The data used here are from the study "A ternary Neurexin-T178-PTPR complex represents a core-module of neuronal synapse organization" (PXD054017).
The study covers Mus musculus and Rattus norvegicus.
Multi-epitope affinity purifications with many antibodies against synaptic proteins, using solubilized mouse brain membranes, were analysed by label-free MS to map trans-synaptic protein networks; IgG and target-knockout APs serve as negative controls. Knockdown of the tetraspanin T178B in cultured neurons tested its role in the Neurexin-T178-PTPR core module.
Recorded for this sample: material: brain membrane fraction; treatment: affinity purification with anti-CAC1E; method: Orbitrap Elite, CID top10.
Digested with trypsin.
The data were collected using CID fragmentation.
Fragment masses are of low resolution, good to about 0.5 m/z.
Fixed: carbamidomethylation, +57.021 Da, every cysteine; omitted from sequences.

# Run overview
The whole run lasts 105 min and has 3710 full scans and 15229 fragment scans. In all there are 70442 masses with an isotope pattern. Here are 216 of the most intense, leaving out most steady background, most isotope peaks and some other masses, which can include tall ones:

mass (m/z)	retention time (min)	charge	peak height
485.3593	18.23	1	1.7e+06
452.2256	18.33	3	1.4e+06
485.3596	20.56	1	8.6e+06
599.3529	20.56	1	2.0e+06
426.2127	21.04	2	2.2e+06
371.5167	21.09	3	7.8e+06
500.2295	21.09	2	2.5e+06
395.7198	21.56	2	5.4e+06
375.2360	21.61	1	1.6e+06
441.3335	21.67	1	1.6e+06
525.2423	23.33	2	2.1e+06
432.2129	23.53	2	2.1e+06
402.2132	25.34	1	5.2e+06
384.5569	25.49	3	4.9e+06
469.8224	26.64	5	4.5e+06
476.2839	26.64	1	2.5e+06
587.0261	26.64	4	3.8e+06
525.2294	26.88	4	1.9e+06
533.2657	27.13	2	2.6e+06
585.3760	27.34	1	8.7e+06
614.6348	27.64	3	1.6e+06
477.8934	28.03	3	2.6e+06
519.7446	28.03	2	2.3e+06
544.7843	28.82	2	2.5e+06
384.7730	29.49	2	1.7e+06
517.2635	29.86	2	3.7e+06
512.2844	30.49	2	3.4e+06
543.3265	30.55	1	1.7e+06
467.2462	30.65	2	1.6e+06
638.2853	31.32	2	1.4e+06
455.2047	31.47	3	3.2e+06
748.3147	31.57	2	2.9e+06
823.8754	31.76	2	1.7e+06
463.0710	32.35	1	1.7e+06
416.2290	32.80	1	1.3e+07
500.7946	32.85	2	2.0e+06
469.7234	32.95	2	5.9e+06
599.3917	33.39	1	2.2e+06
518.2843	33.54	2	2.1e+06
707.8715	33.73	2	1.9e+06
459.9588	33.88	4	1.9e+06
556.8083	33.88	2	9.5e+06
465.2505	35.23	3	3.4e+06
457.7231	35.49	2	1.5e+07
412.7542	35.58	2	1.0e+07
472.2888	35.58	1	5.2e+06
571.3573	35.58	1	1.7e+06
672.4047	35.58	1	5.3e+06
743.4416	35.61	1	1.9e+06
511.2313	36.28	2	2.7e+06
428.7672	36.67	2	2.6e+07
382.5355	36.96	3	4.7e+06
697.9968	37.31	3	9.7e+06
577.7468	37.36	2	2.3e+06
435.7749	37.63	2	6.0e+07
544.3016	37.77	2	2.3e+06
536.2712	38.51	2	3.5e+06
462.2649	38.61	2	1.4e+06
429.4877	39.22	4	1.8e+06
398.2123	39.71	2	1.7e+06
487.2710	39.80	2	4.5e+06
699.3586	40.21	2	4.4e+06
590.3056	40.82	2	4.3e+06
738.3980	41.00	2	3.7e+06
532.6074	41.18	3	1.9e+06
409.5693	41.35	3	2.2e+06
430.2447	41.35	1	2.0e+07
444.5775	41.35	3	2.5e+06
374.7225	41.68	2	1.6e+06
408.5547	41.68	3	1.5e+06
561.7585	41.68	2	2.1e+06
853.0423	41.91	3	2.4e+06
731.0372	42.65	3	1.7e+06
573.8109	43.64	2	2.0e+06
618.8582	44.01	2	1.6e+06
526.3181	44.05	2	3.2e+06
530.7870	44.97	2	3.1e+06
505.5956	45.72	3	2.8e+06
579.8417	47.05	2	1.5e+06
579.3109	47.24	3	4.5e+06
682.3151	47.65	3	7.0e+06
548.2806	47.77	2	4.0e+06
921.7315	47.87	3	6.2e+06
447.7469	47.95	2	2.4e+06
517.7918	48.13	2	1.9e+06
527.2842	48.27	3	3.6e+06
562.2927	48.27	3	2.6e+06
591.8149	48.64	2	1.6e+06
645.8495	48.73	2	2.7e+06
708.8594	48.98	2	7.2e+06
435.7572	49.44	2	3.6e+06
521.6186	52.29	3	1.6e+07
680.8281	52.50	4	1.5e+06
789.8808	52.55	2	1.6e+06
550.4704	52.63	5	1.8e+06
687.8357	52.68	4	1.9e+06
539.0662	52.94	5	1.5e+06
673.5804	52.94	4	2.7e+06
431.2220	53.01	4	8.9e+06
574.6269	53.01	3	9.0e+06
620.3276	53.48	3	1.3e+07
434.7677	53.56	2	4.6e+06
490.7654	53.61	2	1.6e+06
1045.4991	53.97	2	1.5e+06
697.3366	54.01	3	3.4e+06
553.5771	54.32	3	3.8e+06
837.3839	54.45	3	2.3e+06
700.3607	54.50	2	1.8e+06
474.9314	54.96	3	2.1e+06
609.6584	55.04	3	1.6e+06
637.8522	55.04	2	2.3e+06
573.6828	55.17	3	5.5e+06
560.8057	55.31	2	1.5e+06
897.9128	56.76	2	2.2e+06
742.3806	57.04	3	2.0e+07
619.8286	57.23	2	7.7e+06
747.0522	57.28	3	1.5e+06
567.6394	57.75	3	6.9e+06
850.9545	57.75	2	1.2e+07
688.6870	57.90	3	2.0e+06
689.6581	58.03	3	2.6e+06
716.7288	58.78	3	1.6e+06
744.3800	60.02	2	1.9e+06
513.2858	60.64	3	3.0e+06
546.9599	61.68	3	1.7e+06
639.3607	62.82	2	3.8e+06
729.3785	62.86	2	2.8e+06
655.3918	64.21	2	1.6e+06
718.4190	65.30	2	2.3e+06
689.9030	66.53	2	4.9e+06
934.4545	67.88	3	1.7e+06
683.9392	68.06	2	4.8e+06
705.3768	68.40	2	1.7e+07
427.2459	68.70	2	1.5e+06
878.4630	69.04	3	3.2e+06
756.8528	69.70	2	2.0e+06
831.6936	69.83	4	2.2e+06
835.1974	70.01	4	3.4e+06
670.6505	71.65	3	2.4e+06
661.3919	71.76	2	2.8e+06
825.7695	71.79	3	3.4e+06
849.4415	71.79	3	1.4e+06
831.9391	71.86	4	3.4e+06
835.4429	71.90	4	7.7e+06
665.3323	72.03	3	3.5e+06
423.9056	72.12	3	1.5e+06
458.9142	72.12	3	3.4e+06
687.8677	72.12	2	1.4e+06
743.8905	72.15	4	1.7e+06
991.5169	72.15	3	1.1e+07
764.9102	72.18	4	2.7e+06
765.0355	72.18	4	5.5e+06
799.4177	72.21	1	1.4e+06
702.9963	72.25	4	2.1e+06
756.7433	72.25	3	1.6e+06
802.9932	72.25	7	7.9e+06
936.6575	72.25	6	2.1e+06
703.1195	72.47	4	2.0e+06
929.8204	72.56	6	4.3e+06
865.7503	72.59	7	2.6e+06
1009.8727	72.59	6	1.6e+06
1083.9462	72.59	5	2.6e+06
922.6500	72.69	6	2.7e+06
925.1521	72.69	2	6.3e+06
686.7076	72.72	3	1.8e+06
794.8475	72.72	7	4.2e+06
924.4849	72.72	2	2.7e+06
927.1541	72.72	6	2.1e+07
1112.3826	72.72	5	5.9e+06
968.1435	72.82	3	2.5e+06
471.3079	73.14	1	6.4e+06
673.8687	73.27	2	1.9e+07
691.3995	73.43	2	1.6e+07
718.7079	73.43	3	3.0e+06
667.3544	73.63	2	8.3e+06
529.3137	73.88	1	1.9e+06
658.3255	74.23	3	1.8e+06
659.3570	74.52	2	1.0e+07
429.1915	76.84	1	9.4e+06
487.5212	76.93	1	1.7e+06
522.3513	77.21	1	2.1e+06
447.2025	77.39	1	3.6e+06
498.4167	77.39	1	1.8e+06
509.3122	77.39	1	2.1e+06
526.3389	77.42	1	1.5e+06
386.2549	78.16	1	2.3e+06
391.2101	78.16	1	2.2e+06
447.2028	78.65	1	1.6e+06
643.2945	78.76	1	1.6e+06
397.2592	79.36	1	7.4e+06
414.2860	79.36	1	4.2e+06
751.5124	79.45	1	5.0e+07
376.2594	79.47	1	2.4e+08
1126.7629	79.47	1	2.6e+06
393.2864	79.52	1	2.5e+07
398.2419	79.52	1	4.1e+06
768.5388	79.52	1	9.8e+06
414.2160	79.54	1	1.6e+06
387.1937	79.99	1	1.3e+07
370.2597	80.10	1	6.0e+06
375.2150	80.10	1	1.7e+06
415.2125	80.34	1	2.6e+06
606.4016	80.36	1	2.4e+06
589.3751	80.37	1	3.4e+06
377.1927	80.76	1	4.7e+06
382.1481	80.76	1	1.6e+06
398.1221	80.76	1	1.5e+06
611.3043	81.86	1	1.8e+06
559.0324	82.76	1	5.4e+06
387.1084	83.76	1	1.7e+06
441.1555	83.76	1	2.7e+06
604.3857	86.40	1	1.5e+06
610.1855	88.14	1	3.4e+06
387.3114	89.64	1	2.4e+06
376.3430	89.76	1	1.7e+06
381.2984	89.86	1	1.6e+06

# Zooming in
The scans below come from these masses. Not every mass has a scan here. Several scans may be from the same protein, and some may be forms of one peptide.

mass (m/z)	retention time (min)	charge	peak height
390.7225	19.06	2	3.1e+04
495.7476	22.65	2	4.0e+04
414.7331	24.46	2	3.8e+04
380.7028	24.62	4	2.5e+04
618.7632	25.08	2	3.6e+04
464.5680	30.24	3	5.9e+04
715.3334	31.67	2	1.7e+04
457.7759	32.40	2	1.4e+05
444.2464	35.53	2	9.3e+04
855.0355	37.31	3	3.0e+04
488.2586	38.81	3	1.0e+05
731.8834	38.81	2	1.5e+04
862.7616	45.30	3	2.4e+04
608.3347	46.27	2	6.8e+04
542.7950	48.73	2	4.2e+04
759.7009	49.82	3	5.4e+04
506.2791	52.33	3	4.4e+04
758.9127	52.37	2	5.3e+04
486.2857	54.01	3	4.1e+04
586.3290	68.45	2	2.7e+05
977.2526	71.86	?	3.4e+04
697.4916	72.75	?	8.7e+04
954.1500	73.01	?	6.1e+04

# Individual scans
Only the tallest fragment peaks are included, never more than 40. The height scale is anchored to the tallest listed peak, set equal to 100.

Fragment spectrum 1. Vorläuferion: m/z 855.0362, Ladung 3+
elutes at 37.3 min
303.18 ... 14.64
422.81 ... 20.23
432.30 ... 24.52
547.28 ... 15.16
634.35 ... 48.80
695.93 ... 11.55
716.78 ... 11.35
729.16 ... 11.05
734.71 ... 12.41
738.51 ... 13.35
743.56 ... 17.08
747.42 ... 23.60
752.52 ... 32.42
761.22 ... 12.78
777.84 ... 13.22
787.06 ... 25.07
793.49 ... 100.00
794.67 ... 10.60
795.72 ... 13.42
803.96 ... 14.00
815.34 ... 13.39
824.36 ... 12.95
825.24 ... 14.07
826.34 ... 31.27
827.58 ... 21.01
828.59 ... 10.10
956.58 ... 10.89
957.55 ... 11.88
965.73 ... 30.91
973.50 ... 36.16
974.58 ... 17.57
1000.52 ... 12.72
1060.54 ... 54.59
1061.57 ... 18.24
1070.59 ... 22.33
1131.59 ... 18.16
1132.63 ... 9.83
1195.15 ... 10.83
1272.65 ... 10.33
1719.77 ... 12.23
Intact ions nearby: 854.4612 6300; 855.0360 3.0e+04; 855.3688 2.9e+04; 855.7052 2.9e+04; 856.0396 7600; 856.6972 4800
Peak assignments: y2 +QR = 303.18 | y3 +E = 432.30 | y4 +D = 547.28 | y5 +S = 634.35 | y6 +L = 747.42 | y7^2 +P = 422.81 | y8 +E = 973.50 | y9 +S = 1060.54 | y10 +A = 1131.59 | y14^2 = 803.96 | b9 = 957.55 | b10 +L = 1070.59 | b12 +SD = 1272.65 | b13^2 +C = 716.78 | b14^2 +A = 752.52 | b16 +SE = 1719.77 | b18^2 +PL = 965.73 | b22^2 = 1195.15 | y13-H2O^2 = 738.51 | b8-H2O = 824.36 | b14-H2O^2 = 743.56 | b15-H2O^2 = 787.06 | b18-H2O^2 or y8-NH3 = 956.58 | y8 iso1 = 974.58 | y9 iso1 = 1061.57 | y10 iso1 = 1132.63
Best match: INHTDSSSDLSDCASEPLSDEQR (confidence 0.99)

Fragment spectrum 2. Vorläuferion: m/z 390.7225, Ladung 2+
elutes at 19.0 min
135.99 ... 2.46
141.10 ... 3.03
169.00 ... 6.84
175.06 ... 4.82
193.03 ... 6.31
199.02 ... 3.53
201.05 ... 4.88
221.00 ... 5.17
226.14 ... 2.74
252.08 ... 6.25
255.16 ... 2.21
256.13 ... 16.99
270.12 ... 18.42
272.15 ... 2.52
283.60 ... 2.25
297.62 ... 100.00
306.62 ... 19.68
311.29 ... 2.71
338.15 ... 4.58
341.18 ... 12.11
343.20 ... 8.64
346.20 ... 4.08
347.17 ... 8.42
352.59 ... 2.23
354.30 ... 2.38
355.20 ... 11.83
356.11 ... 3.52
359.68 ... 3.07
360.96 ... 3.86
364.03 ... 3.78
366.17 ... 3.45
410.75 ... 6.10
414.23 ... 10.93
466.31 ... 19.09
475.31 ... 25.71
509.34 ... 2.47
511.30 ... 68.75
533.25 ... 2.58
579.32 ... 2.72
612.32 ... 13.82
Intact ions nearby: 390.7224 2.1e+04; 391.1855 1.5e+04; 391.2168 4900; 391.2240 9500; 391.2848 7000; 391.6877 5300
Peak assignments: y1 +R = 175.06 | y2 +P = 272.15 | y3 +A = 343.20 | y4 +A = 414.23 | y5 +P = 511.30 | y5^2 = 256.13 | y6 +T = 612.32 | y6^2 = 306.62 | y7^2 +P = 355.20 | b2 +AP = 169.00 | b3 +T = 270.12 | b6 +PAA = 509.34 | y2-NH3 = 255.16 | y6-H2O^2 = 297.62 | b3-H2O = 252.08 | a2 = 141.10
Best match: APTPAAPR (confidence 0.99)

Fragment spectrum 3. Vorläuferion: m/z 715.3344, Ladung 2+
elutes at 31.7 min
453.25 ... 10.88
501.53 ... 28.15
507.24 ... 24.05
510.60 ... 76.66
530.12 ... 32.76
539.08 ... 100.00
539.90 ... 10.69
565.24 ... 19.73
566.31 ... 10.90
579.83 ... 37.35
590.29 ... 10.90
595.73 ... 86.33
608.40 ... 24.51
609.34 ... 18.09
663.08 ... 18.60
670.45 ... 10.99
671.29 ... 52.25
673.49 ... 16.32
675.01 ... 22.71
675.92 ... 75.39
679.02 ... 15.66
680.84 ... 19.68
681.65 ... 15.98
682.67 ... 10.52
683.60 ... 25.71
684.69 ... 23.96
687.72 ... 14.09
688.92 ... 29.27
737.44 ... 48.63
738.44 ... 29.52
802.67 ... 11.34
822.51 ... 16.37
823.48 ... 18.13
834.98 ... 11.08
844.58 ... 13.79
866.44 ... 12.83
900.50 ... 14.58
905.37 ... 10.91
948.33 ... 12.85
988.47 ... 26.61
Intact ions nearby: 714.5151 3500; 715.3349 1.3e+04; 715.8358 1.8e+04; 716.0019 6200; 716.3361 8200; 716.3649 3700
Peak assignments: y5 = 507.24 | y6 +T = 608.40 | y7 +E = 737.44 | y10^2 +PGQ = 510.60 | y11^2 +G = 539.08 | y12^2 +L = 595.73 | b6 = 565.24 | b8 +QE = 822.51 | y7 iso1 = 738.44
Best match: (pyro)-QELGPGQETGTSSR (confidence 0.99)

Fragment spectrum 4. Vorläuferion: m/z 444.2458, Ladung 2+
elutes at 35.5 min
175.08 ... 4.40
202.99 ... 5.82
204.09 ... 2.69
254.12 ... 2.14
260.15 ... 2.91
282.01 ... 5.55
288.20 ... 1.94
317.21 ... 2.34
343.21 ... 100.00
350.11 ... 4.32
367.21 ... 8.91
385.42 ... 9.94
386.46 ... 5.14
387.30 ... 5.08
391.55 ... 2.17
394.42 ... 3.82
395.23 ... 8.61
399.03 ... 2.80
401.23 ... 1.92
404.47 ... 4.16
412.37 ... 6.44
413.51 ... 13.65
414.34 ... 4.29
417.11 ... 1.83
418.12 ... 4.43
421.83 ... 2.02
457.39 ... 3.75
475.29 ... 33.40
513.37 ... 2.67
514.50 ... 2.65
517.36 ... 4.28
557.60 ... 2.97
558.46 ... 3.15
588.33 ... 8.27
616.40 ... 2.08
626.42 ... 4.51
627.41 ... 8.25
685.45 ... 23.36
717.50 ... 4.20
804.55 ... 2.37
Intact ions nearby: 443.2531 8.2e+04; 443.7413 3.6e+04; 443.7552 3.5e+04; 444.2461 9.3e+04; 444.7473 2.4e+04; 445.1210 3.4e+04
Peak assignments: y3 +LGK = 317.21 | y4 +T = 418.12 | y5 +G = 475.29 | y6 +I = 588.33 | y7 +P = 685.45 | y7^2 = 343.21 | b2 +DS = 202.99 | y4-NH3 = 401.23 | y5-H2O = 457.39 | b3-H2O = 282.01 | b4-H2O = 395.23 | a2 = 175.08
Best match: DSPIGTLGK (confidence 0.99)

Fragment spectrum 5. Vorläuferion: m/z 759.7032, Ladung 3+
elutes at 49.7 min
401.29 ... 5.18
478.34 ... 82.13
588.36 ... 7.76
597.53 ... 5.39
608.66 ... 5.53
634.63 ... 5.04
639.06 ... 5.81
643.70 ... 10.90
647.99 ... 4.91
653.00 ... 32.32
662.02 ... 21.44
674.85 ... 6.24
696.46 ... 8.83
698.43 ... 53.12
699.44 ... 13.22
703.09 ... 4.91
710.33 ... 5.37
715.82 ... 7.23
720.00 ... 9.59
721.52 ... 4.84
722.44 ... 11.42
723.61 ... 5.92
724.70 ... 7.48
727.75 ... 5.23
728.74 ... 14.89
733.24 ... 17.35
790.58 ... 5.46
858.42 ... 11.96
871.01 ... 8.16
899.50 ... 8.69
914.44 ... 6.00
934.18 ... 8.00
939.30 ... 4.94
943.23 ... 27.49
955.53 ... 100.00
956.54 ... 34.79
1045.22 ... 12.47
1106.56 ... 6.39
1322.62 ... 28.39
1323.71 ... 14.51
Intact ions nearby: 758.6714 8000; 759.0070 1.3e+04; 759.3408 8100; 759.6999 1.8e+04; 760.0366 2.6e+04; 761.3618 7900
Peak assignments: y3 +LLR = 401.29 | y6 +PAE = 698.43 | y7 +C = 858.42 | y8 +P = 955.53 | y8^2 = 478.34 | y16^2 = 871.01 | y17^2 +S = 914.44 | y18^2 +G = 943.23 | y20^2 +GF = 1045.22 | b8 = 722.44 | b12 = 1106.56 | b13^2 +S = 597.53 | b14 +E = 1322.62 | b14^2 = 662.02 | b15^2 +P = 710.33 | b16^2 +C = 790.58 | y18-H2O^2 = 934.18 | b13-H2O^2 = 588.36 | b14-H2O^2 = 653.00 | y6 iso1 = 699.44 | b8 iso1 = 723.61 | y8 iso1 = 956.54 | b14 iso1 = 1323.71
Best match: TSGFGSGKPSEASEPCPAELLR (confidence 0.99)

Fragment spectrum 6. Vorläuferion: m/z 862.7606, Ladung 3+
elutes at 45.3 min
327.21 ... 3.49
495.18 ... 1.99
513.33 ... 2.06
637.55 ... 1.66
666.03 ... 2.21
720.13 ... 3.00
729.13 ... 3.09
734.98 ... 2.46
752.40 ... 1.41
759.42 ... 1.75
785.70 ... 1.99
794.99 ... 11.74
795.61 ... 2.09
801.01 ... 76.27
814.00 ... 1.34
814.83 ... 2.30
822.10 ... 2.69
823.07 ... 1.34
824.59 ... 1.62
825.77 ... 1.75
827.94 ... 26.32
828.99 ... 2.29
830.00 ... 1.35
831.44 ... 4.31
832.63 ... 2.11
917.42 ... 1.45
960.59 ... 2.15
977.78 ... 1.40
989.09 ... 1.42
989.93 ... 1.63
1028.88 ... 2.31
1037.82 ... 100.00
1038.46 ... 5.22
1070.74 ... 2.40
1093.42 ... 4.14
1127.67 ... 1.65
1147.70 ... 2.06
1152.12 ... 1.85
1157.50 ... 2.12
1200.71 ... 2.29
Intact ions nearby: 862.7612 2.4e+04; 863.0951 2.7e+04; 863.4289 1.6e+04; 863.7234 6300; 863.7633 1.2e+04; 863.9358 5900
Peak assignments: y8 = 831.44 | y11 +PAA = 1070.74 | y15^2 = 720.13 | y19^2 = 960.59 | y21^2 +PG = 1037.82 | y22^3 +Q = 734.98 | y24^2 +PT = 1200.71 | y24^3 = 801.01 | b5 = 513.33 | y24-H2O^3 = 794.99 | y8 iso1 = 832.63
Best match: DAPTQPGSQEHPTLGPAAPVCAGSLK (confidence 0.90)

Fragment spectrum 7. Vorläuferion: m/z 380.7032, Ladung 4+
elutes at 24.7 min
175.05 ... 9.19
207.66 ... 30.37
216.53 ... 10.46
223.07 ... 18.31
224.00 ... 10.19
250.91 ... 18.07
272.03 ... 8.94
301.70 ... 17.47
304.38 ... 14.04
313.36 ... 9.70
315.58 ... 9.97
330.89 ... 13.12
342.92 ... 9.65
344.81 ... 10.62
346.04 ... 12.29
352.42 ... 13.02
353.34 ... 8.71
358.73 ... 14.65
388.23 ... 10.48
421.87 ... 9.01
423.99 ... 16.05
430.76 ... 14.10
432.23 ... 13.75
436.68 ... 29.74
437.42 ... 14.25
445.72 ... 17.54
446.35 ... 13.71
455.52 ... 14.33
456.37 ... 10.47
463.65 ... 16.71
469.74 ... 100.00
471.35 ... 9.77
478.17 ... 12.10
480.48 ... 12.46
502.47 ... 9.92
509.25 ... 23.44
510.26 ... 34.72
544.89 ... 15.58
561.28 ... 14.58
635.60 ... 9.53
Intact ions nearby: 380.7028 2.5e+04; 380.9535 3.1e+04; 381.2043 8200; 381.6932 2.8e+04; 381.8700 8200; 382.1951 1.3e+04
Peak assignments: y1 +R = 175.05 | y3 +EK = 432.23 | y4 +E = 561.28 | y7^2 +ETV = 445.72 | y8^2 +L = 502.47 | y10^2 +HE = 635.60 | y11^3 +H = 469.74 | b3 +LHH = 388.23 | b7^2 = 430.76 | b8^2 +V = 480.48 | b9^2 +E = 544.89 | a2 = 223.07
Best match: LHHELETVEEKR (confidence 0.99)

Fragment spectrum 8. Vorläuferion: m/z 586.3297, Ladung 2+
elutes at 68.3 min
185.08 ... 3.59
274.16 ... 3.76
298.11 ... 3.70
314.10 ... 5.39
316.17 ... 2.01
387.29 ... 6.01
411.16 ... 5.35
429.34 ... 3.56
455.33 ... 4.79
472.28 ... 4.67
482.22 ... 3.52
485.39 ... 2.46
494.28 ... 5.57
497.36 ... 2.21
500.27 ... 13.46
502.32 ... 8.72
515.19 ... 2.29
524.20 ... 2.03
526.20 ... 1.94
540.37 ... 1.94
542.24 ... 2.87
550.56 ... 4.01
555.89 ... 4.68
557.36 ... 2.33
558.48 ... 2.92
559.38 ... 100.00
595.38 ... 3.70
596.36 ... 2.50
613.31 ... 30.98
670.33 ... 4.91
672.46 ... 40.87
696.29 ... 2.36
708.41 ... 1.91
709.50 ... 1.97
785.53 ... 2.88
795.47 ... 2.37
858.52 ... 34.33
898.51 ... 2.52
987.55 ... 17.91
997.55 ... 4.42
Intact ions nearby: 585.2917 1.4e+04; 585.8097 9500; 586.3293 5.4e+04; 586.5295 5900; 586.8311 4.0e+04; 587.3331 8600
Peak assignments: y2 +VR = 274.16 | y3 +I = 387.29 | y4 +L = 500.27 | y5 +I = 613.31 | b2 +WE = 316.17 | b5 +GDA = 559.38 | b6 +I = 672.46 | b7 +L = 785.53 | b8 +I = 898.51 | b9 +V = 997.55 | b2-H2O = 298.11
Best match: WEGDAILIVR (confidence 0.95)

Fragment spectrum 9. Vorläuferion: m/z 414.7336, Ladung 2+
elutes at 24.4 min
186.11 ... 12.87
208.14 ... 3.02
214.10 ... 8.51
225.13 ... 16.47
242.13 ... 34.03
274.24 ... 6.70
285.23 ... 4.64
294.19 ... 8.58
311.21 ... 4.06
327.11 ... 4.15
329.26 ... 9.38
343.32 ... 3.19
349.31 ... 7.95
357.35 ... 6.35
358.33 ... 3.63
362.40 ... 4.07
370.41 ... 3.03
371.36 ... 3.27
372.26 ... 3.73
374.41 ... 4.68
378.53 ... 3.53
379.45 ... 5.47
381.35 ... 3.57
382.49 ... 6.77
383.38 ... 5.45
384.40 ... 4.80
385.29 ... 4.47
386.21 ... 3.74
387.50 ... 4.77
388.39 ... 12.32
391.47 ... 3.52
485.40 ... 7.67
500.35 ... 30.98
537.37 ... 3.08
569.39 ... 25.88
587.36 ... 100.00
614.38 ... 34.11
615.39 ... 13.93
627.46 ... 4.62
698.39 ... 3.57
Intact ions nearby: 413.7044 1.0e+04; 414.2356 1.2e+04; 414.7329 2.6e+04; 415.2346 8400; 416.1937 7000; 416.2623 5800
Peak assignments: y2 +VR = 274.24 | y4 +PE = 500.35 | y5 +S = 587.36 | y5^2 = 294.19 | b2 +LQ = 242.13 | b3 +S = 329.26 | y5-H2O = 569.39 | y6-NH3 = 698.39 | b2-NH3 = 225.13 | b3-H2O = 311.21 | b5-H2O = 537.37 | a2 = 214.10
Best match: LQSPEVR (confidence 0.75)

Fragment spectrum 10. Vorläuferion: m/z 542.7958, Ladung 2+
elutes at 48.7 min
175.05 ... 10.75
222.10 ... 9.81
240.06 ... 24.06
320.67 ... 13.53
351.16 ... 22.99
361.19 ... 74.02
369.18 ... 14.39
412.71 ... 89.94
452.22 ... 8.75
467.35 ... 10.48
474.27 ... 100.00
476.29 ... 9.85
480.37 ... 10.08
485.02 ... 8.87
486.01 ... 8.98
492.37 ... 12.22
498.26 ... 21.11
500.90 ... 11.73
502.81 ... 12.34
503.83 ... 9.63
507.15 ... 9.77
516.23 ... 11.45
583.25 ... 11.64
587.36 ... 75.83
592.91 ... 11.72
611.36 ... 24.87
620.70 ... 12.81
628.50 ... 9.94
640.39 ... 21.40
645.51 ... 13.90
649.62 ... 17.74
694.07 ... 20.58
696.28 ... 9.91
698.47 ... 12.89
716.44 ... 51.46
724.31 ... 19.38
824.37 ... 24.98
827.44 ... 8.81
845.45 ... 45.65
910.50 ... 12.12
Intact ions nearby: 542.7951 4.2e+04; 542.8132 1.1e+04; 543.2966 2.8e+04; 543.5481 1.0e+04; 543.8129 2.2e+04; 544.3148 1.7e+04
Peak assignments: y1 +R = 175.05 | y2 +W = 361.19 | y3 +L = 474.27 | y4 +L = 587.36 | y5 +E = 716.44 | y6 +E = 845.45 | b2 +(pyro)-QK = 240.06 | b3 +E = 369.18 | b4 +E = 498.26 | b5 +L = 611.36 | b6 +L = 724.31 | b7 +W = 910.50 | y6-H2O = 827.44 | b2-H2O = 222.10 | b3-H2O = 351.16
Best match: (pyro)-QKEELLWR (confidence 0.99)

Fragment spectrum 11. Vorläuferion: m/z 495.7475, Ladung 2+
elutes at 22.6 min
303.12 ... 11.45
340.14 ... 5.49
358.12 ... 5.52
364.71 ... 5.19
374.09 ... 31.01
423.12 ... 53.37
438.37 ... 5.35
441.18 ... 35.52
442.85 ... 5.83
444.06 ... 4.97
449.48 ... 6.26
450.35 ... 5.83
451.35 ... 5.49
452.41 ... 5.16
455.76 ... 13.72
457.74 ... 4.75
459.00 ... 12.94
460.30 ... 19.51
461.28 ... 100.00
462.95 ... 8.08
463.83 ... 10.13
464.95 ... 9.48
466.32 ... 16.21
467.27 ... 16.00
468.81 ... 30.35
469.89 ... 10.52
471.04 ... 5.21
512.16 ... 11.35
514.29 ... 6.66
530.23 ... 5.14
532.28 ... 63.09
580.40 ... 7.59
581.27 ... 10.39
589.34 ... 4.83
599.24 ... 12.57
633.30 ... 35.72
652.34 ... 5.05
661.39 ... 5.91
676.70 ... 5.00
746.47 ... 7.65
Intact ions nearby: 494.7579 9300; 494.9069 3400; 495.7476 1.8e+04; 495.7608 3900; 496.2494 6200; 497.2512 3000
Peak assignments: y2 +QR = 303.12 | y3 +A = 374.09 | y4 +S = 461.28 | y5 +A = 532.28 | y6 +T = 633.30 | y7 +L = 746.47 | b3 +EDL = 358.12 | b4 +T = 459.00 | b5 +A = 530.23 | y5-H2O = 514.29 | b3-H2O = 340.14 | b4-H2O = 441.18 | b5-H2O = 512.16 | b6-H2O = 599.24
Best match: EDLTASAQR (confidence 0.99)

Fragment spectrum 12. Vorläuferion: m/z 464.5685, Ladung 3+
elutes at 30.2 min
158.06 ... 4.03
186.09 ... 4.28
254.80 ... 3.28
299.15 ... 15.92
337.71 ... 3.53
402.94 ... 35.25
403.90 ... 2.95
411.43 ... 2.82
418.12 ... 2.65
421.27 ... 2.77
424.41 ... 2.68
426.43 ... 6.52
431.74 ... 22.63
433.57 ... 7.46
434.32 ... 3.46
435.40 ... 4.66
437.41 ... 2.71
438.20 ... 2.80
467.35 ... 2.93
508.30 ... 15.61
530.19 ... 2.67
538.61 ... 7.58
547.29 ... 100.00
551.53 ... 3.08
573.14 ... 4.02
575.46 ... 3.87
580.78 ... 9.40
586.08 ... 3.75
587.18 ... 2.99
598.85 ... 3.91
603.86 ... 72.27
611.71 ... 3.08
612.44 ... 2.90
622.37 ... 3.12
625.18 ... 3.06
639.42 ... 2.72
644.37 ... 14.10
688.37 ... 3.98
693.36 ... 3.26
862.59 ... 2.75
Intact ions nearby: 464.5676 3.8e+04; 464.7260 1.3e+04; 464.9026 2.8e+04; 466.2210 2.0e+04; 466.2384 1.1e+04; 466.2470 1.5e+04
Peak assignments: y3 +HVR = 411.43 | y4 +P = 508.30 | y8 = 862.59 | y8^2 = 431.74 | y9^2 +A = 467.35 | y10^2 +C = 547.29 | y11^2 +I = 603.86 | y12^2 +A = 639.42 | b2 +NA = 186.09 | b3 +I = 299.15 | b5 +CA = 530.19 | y11^3 or y7^2 = 402.94
Best match: NAICAGPAEPHVR (confidence 0.99)

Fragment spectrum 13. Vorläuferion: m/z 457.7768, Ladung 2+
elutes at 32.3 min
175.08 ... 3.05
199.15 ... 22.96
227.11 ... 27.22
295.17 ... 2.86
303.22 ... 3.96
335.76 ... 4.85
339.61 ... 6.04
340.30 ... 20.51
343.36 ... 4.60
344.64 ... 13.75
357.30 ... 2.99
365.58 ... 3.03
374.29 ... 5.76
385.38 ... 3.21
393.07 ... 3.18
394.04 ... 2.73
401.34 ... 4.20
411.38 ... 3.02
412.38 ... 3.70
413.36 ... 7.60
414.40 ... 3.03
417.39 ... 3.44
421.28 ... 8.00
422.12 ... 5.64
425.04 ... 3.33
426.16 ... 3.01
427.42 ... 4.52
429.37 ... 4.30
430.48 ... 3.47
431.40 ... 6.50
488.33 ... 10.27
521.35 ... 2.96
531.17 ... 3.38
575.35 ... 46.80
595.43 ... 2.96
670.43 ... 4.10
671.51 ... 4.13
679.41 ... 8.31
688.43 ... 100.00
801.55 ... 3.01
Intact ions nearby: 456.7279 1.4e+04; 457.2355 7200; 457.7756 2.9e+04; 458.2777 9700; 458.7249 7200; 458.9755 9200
Peak assignments: y1 +R = 175.08 | y2 +Q = 303.22 | y3 +A = 374.29 | y4 +N = 488.33 | y5 +S = 575.35 | y6 +L = 688.43 | y6^2 = 344.64 | y7 +L = 801.55 | y7^2 = 401.34 | b2 +LL = 227.11 | b3 +L = 340.30 | b4 +S = 427.42 | y3-NH3 = 357.30 | y6-H2O = 670.43 | b6-NH3 = 595.43 | a2 = 199.15
Best match: LLLSNAQR (confidence 0.99)

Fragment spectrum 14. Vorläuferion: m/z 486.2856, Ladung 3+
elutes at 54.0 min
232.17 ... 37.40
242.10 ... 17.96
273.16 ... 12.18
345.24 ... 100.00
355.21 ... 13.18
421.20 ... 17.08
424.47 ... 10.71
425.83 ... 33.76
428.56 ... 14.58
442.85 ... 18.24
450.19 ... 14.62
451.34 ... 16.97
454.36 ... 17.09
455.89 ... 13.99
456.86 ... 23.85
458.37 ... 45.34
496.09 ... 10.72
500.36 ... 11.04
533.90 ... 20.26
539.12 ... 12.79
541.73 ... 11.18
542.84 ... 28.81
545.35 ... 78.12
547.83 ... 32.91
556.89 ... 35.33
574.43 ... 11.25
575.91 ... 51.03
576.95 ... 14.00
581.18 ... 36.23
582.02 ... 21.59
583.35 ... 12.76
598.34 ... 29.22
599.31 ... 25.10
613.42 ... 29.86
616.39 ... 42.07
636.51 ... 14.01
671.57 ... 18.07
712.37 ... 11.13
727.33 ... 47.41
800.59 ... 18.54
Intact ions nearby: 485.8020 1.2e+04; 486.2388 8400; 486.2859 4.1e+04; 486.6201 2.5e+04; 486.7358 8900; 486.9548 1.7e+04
Peak assignments: y2 +GR = 232.17 | y3 +L = 345.24 | y4 +I = 458.37 | y5 +S = 545.35 | y5^2 = 273.16 | y6 +A = 616.39 | b2 +LK = 242.10 | b3 +L = 355.21 | b4 +V = 454.36 | b5 +E = 583.35 | b6 +E = 712.37 | b7^2 +E = 421.20 | b8^2 +A = 456.86 | b9^2 +S = 500.36 | b10^2 +I = 556.89 | b11^2 +L = 613.42 | y6-H2O = 598.34 | b10-H2O^2 = 547.83
Best match: LKLVEEEASILGR (confidence 0.99)

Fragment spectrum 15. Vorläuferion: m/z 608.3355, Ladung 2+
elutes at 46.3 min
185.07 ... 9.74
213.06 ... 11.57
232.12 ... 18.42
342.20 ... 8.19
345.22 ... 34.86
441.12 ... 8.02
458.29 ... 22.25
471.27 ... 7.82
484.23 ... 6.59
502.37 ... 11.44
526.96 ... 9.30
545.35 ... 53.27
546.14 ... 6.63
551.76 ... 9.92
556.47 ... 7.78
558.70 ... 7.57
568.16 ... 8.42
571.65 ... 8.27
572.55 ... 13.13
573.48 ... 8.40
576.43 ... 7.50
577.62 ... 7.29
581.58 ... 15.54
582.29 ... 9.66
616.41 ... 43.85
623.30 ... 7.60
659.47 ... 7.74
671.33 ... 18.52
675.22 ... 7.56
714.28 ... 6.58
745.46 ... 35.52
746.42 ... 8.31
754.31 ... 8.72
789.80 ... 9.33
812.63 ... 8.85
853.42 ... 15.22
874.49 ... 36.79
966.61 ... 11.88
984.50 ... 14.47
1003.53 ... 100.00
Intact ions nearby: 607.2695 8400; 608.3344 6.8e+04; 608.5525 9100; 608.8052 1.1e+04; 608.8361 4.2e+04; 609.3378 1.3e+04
Relative to scan 14, this peptide measures about 241.18 Da lighter. The peaks in common include scan 14's y2, y3, y4, y5 and y6. Shifted by that mass: scan 14's b4 to 213.06 (b2 here), b5 to 342.20 (b3 here), b6 to 471.27 (b4 here).
Peak assignments: y2 +GR = 232.12 | y3 +L = 345.22 | y4 +I = 458.29 | y5 +S = 545.35 | y6 +A = 616.41 | y7 +E = 745.46 | y8 +E = 874.49 | y9 +E = 1003.53 | y9^2 = 502.37 | y10^2 +V = 551.76 | b2 +LV = 213.06 | b3 +E = 342.20 | b4 +E = 471.27 | b6 +EA = 671.33 | b9 +SIL = 984.50 | b5-H2O = 582.29 | b8-H2O = 853.42 | b9-H2O = 966.61 | a2 = 185.07 | y7 iso1 = 746.42
Best match: LVEEEASILGR (confidence 0.99)

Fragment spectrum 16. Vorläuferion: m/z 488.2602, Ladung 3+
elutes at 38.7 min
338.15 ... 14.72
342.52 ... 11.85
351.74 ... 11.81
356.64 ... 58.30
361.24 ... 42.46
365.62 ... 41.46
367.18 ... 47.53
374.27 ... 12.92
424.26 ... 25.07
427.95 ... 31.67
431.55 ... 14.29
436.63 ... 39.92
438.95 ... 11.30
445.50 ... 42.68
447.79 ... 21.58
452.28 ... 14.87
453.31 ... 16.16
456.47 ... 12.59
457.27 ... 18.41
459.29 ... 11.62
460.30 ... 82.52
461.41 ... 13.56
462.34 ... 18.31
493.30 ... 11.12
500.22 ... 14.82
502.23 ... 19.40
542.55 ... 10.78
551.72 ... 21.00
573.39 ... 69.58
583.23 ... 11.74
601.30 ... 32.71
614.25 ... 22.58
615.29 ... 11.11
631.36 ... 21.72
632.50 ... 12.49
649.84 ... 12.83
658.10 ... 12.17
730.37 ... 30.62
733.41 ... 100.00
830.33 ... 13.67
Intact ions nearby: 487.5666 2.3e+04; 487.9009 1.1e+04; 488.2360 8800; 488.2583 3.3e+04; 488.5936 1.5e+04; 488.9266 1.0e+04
Peak assignments: y3 +TIK = 361.24 | y4 +V = 460.30 | y5 +L = 573.39 | y6 +C = 733.41 | y6^2 = 367.18 | b4 = 500.22 | b5 +T = 601.30 | b6 +E = 730.37 | b6^2 = 365.62 | b7^2 +C = 445.50 | b8^2 +L = 502.23 | b9^2 +V = 551.72 | b5-H2O = 583.23 | b6-H2O^2 = 356.64 | b7-H2O^2 = 436.63 | b8-H2O^2 = 493.30 | b11-H2O^2 = 649.84 | y4 iso1 = 461.41
Best match: VREDTECLVTIK (confidence 0.99)

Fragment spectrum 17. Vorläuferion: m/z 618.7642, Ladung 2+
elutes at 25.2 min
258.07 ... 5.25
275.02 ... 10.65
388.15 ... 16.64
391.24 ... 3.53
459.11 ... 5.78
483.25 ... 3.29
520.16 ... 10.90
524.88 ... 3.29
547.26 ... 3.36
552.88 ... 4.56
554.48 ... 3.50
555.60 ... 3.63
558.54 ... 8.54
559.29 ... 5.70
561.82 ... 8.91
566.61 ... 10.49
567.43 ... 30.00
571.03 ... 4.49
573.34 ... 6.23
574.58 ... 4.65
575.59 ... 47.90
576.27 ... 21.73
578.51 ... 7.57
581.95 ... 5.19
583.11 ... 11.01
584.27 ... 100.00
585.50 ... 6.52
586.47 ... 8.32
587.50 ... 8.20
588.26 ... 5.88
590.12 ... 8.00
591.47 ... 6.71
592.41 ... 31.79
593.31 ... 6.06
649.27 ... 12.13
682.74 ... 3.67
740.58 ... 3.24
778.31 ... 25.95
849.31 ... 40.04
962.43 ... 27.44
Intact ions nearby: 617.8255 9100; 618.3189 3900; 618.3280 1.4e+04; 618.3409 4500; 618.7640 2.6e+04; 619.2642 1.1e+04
Peak assignments: y3 +ESR = 391.24 | y4 +E = 520.16 | y5 +E = 649.27 | y6 +E = 778.31 | y7 +A = 849.31 | y8 +L = 962.43 | y9^2 +C = 561.82 | b2 +NC = 275.02 | b3 +L = 388.15 | b4 +A = 459.11 | b5 +E = 588.26 | b2-NH3 = 258.07
Best match: NCLAEEEESR (confidence 0.99)

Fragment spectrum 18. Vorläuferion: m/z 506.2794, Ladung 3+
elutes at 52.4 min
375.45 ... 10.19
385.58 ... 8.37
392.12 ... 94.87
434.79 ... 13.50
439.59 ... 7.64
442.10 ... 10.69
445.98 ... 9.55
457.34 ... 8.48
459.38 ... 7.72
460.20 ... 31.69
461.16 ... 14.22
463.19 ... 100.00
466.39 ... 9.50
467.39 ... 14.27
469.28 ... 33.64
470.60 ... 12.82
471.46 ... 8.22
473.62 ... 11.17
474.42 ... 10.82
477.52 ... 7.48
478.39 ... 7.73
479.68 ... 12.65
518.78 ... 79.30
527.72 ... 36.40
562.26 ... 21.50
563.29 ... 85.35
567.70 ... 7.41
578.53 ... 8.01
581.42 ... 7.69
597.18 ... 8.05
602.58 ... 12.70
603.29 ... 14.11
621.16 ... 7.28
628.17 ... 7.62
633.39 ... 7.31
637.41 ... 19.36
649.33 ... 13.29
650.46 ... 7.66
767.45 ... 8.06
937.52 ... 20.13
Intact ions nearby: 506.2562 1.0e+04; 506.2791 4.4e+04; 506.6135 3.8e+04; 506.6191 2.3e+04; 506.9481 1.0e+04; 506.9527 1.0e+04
Peak assignments: y3 +GCR = 392.12 | y4 +A = 463.19 | y5 +V = 562.26 | y6 +S = 649.33 | b6 = 581.42 | b8 +SV = 767.45 | b9^2 +T = 434.79 | b10^2 +S = 478.39 | b11^2 +V = 527.72 | b12^2 +A = 563.29 | b10-H2O = 937.52 | b11-H2O^2 = 518.78 | b8-H2O^2 or y7^2 = 375.45
Best match: VPAVTLSVTSVAGCR (confidence 0.90)

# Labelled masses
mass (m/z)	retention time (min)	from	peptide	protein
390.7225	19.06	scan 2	APTPAAPR	Mtcl1
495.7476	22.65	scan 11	EDLTASAQR	Zfr2
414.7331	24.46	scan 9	LQSPEVR (uncertain)	-
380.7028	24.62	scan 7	LHHELETVEEKR	Mtcl1
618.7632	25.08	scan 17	NCLAEEEESR	Mtcl1
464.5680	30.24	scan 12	NAICAGPAEPHVR	Mtcl1
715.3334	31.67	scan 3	(pyro)-QELGPGQETGTSSR	Mtcl1
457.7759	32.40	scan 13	LLLSNAQR	Mtcl1
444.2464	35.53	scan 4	DSPIGTLGK	Mtcl1
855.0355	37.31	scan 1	INHTDSSSDLSDCASEPLSDEQR	Mtcl1
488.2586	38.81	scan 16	VREDTECLVTIK	Mtcl1
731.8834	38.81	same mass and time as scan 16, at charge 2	VREDTECLVTIK	Mtcl1
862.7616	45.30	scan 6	DAPTQPGSQEHPTLGPAAPVCAGSLK	Ddn
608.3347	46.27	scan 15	LVEEEASILGR	Mtcl1
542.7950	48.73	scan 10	(pyro)-QKEELLWR	Mtcl1
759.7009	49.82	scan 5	TSGFGSGKPSEASEPCPAELLR	Mtcl1
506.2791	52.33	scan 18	VPAVTLSVTSVAGCR	Mtcl1
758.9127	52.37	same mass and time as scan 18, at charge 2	VPAVTLSVTSVAGCR	Mtcl1
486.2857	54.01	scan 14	LKLVEEEASILGR	Mtcl1
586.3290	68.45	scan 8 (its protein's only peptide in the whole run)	WEGDAILIVR	Rad54b (rests on one peptide)
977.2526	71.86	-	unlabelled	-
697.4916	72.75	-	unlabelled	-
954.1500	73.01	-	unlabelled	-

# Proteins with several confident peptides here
- Scans 1, 2, 3, 4, 5, 7, 10, 12, 13, 14, 15, 16, 17 and 18: 14 peptides of Microtubule cross-linking factor 1 (Mtcl1, Q3UHU5, Mus musculus). These scans cover residues 66-73, 180-217, 427-438, 563-575, 713-720, 777-810, 912-920, 1254-1261, 1353-1362, 1606-1618 and 1783-1796 of its 1945 residues.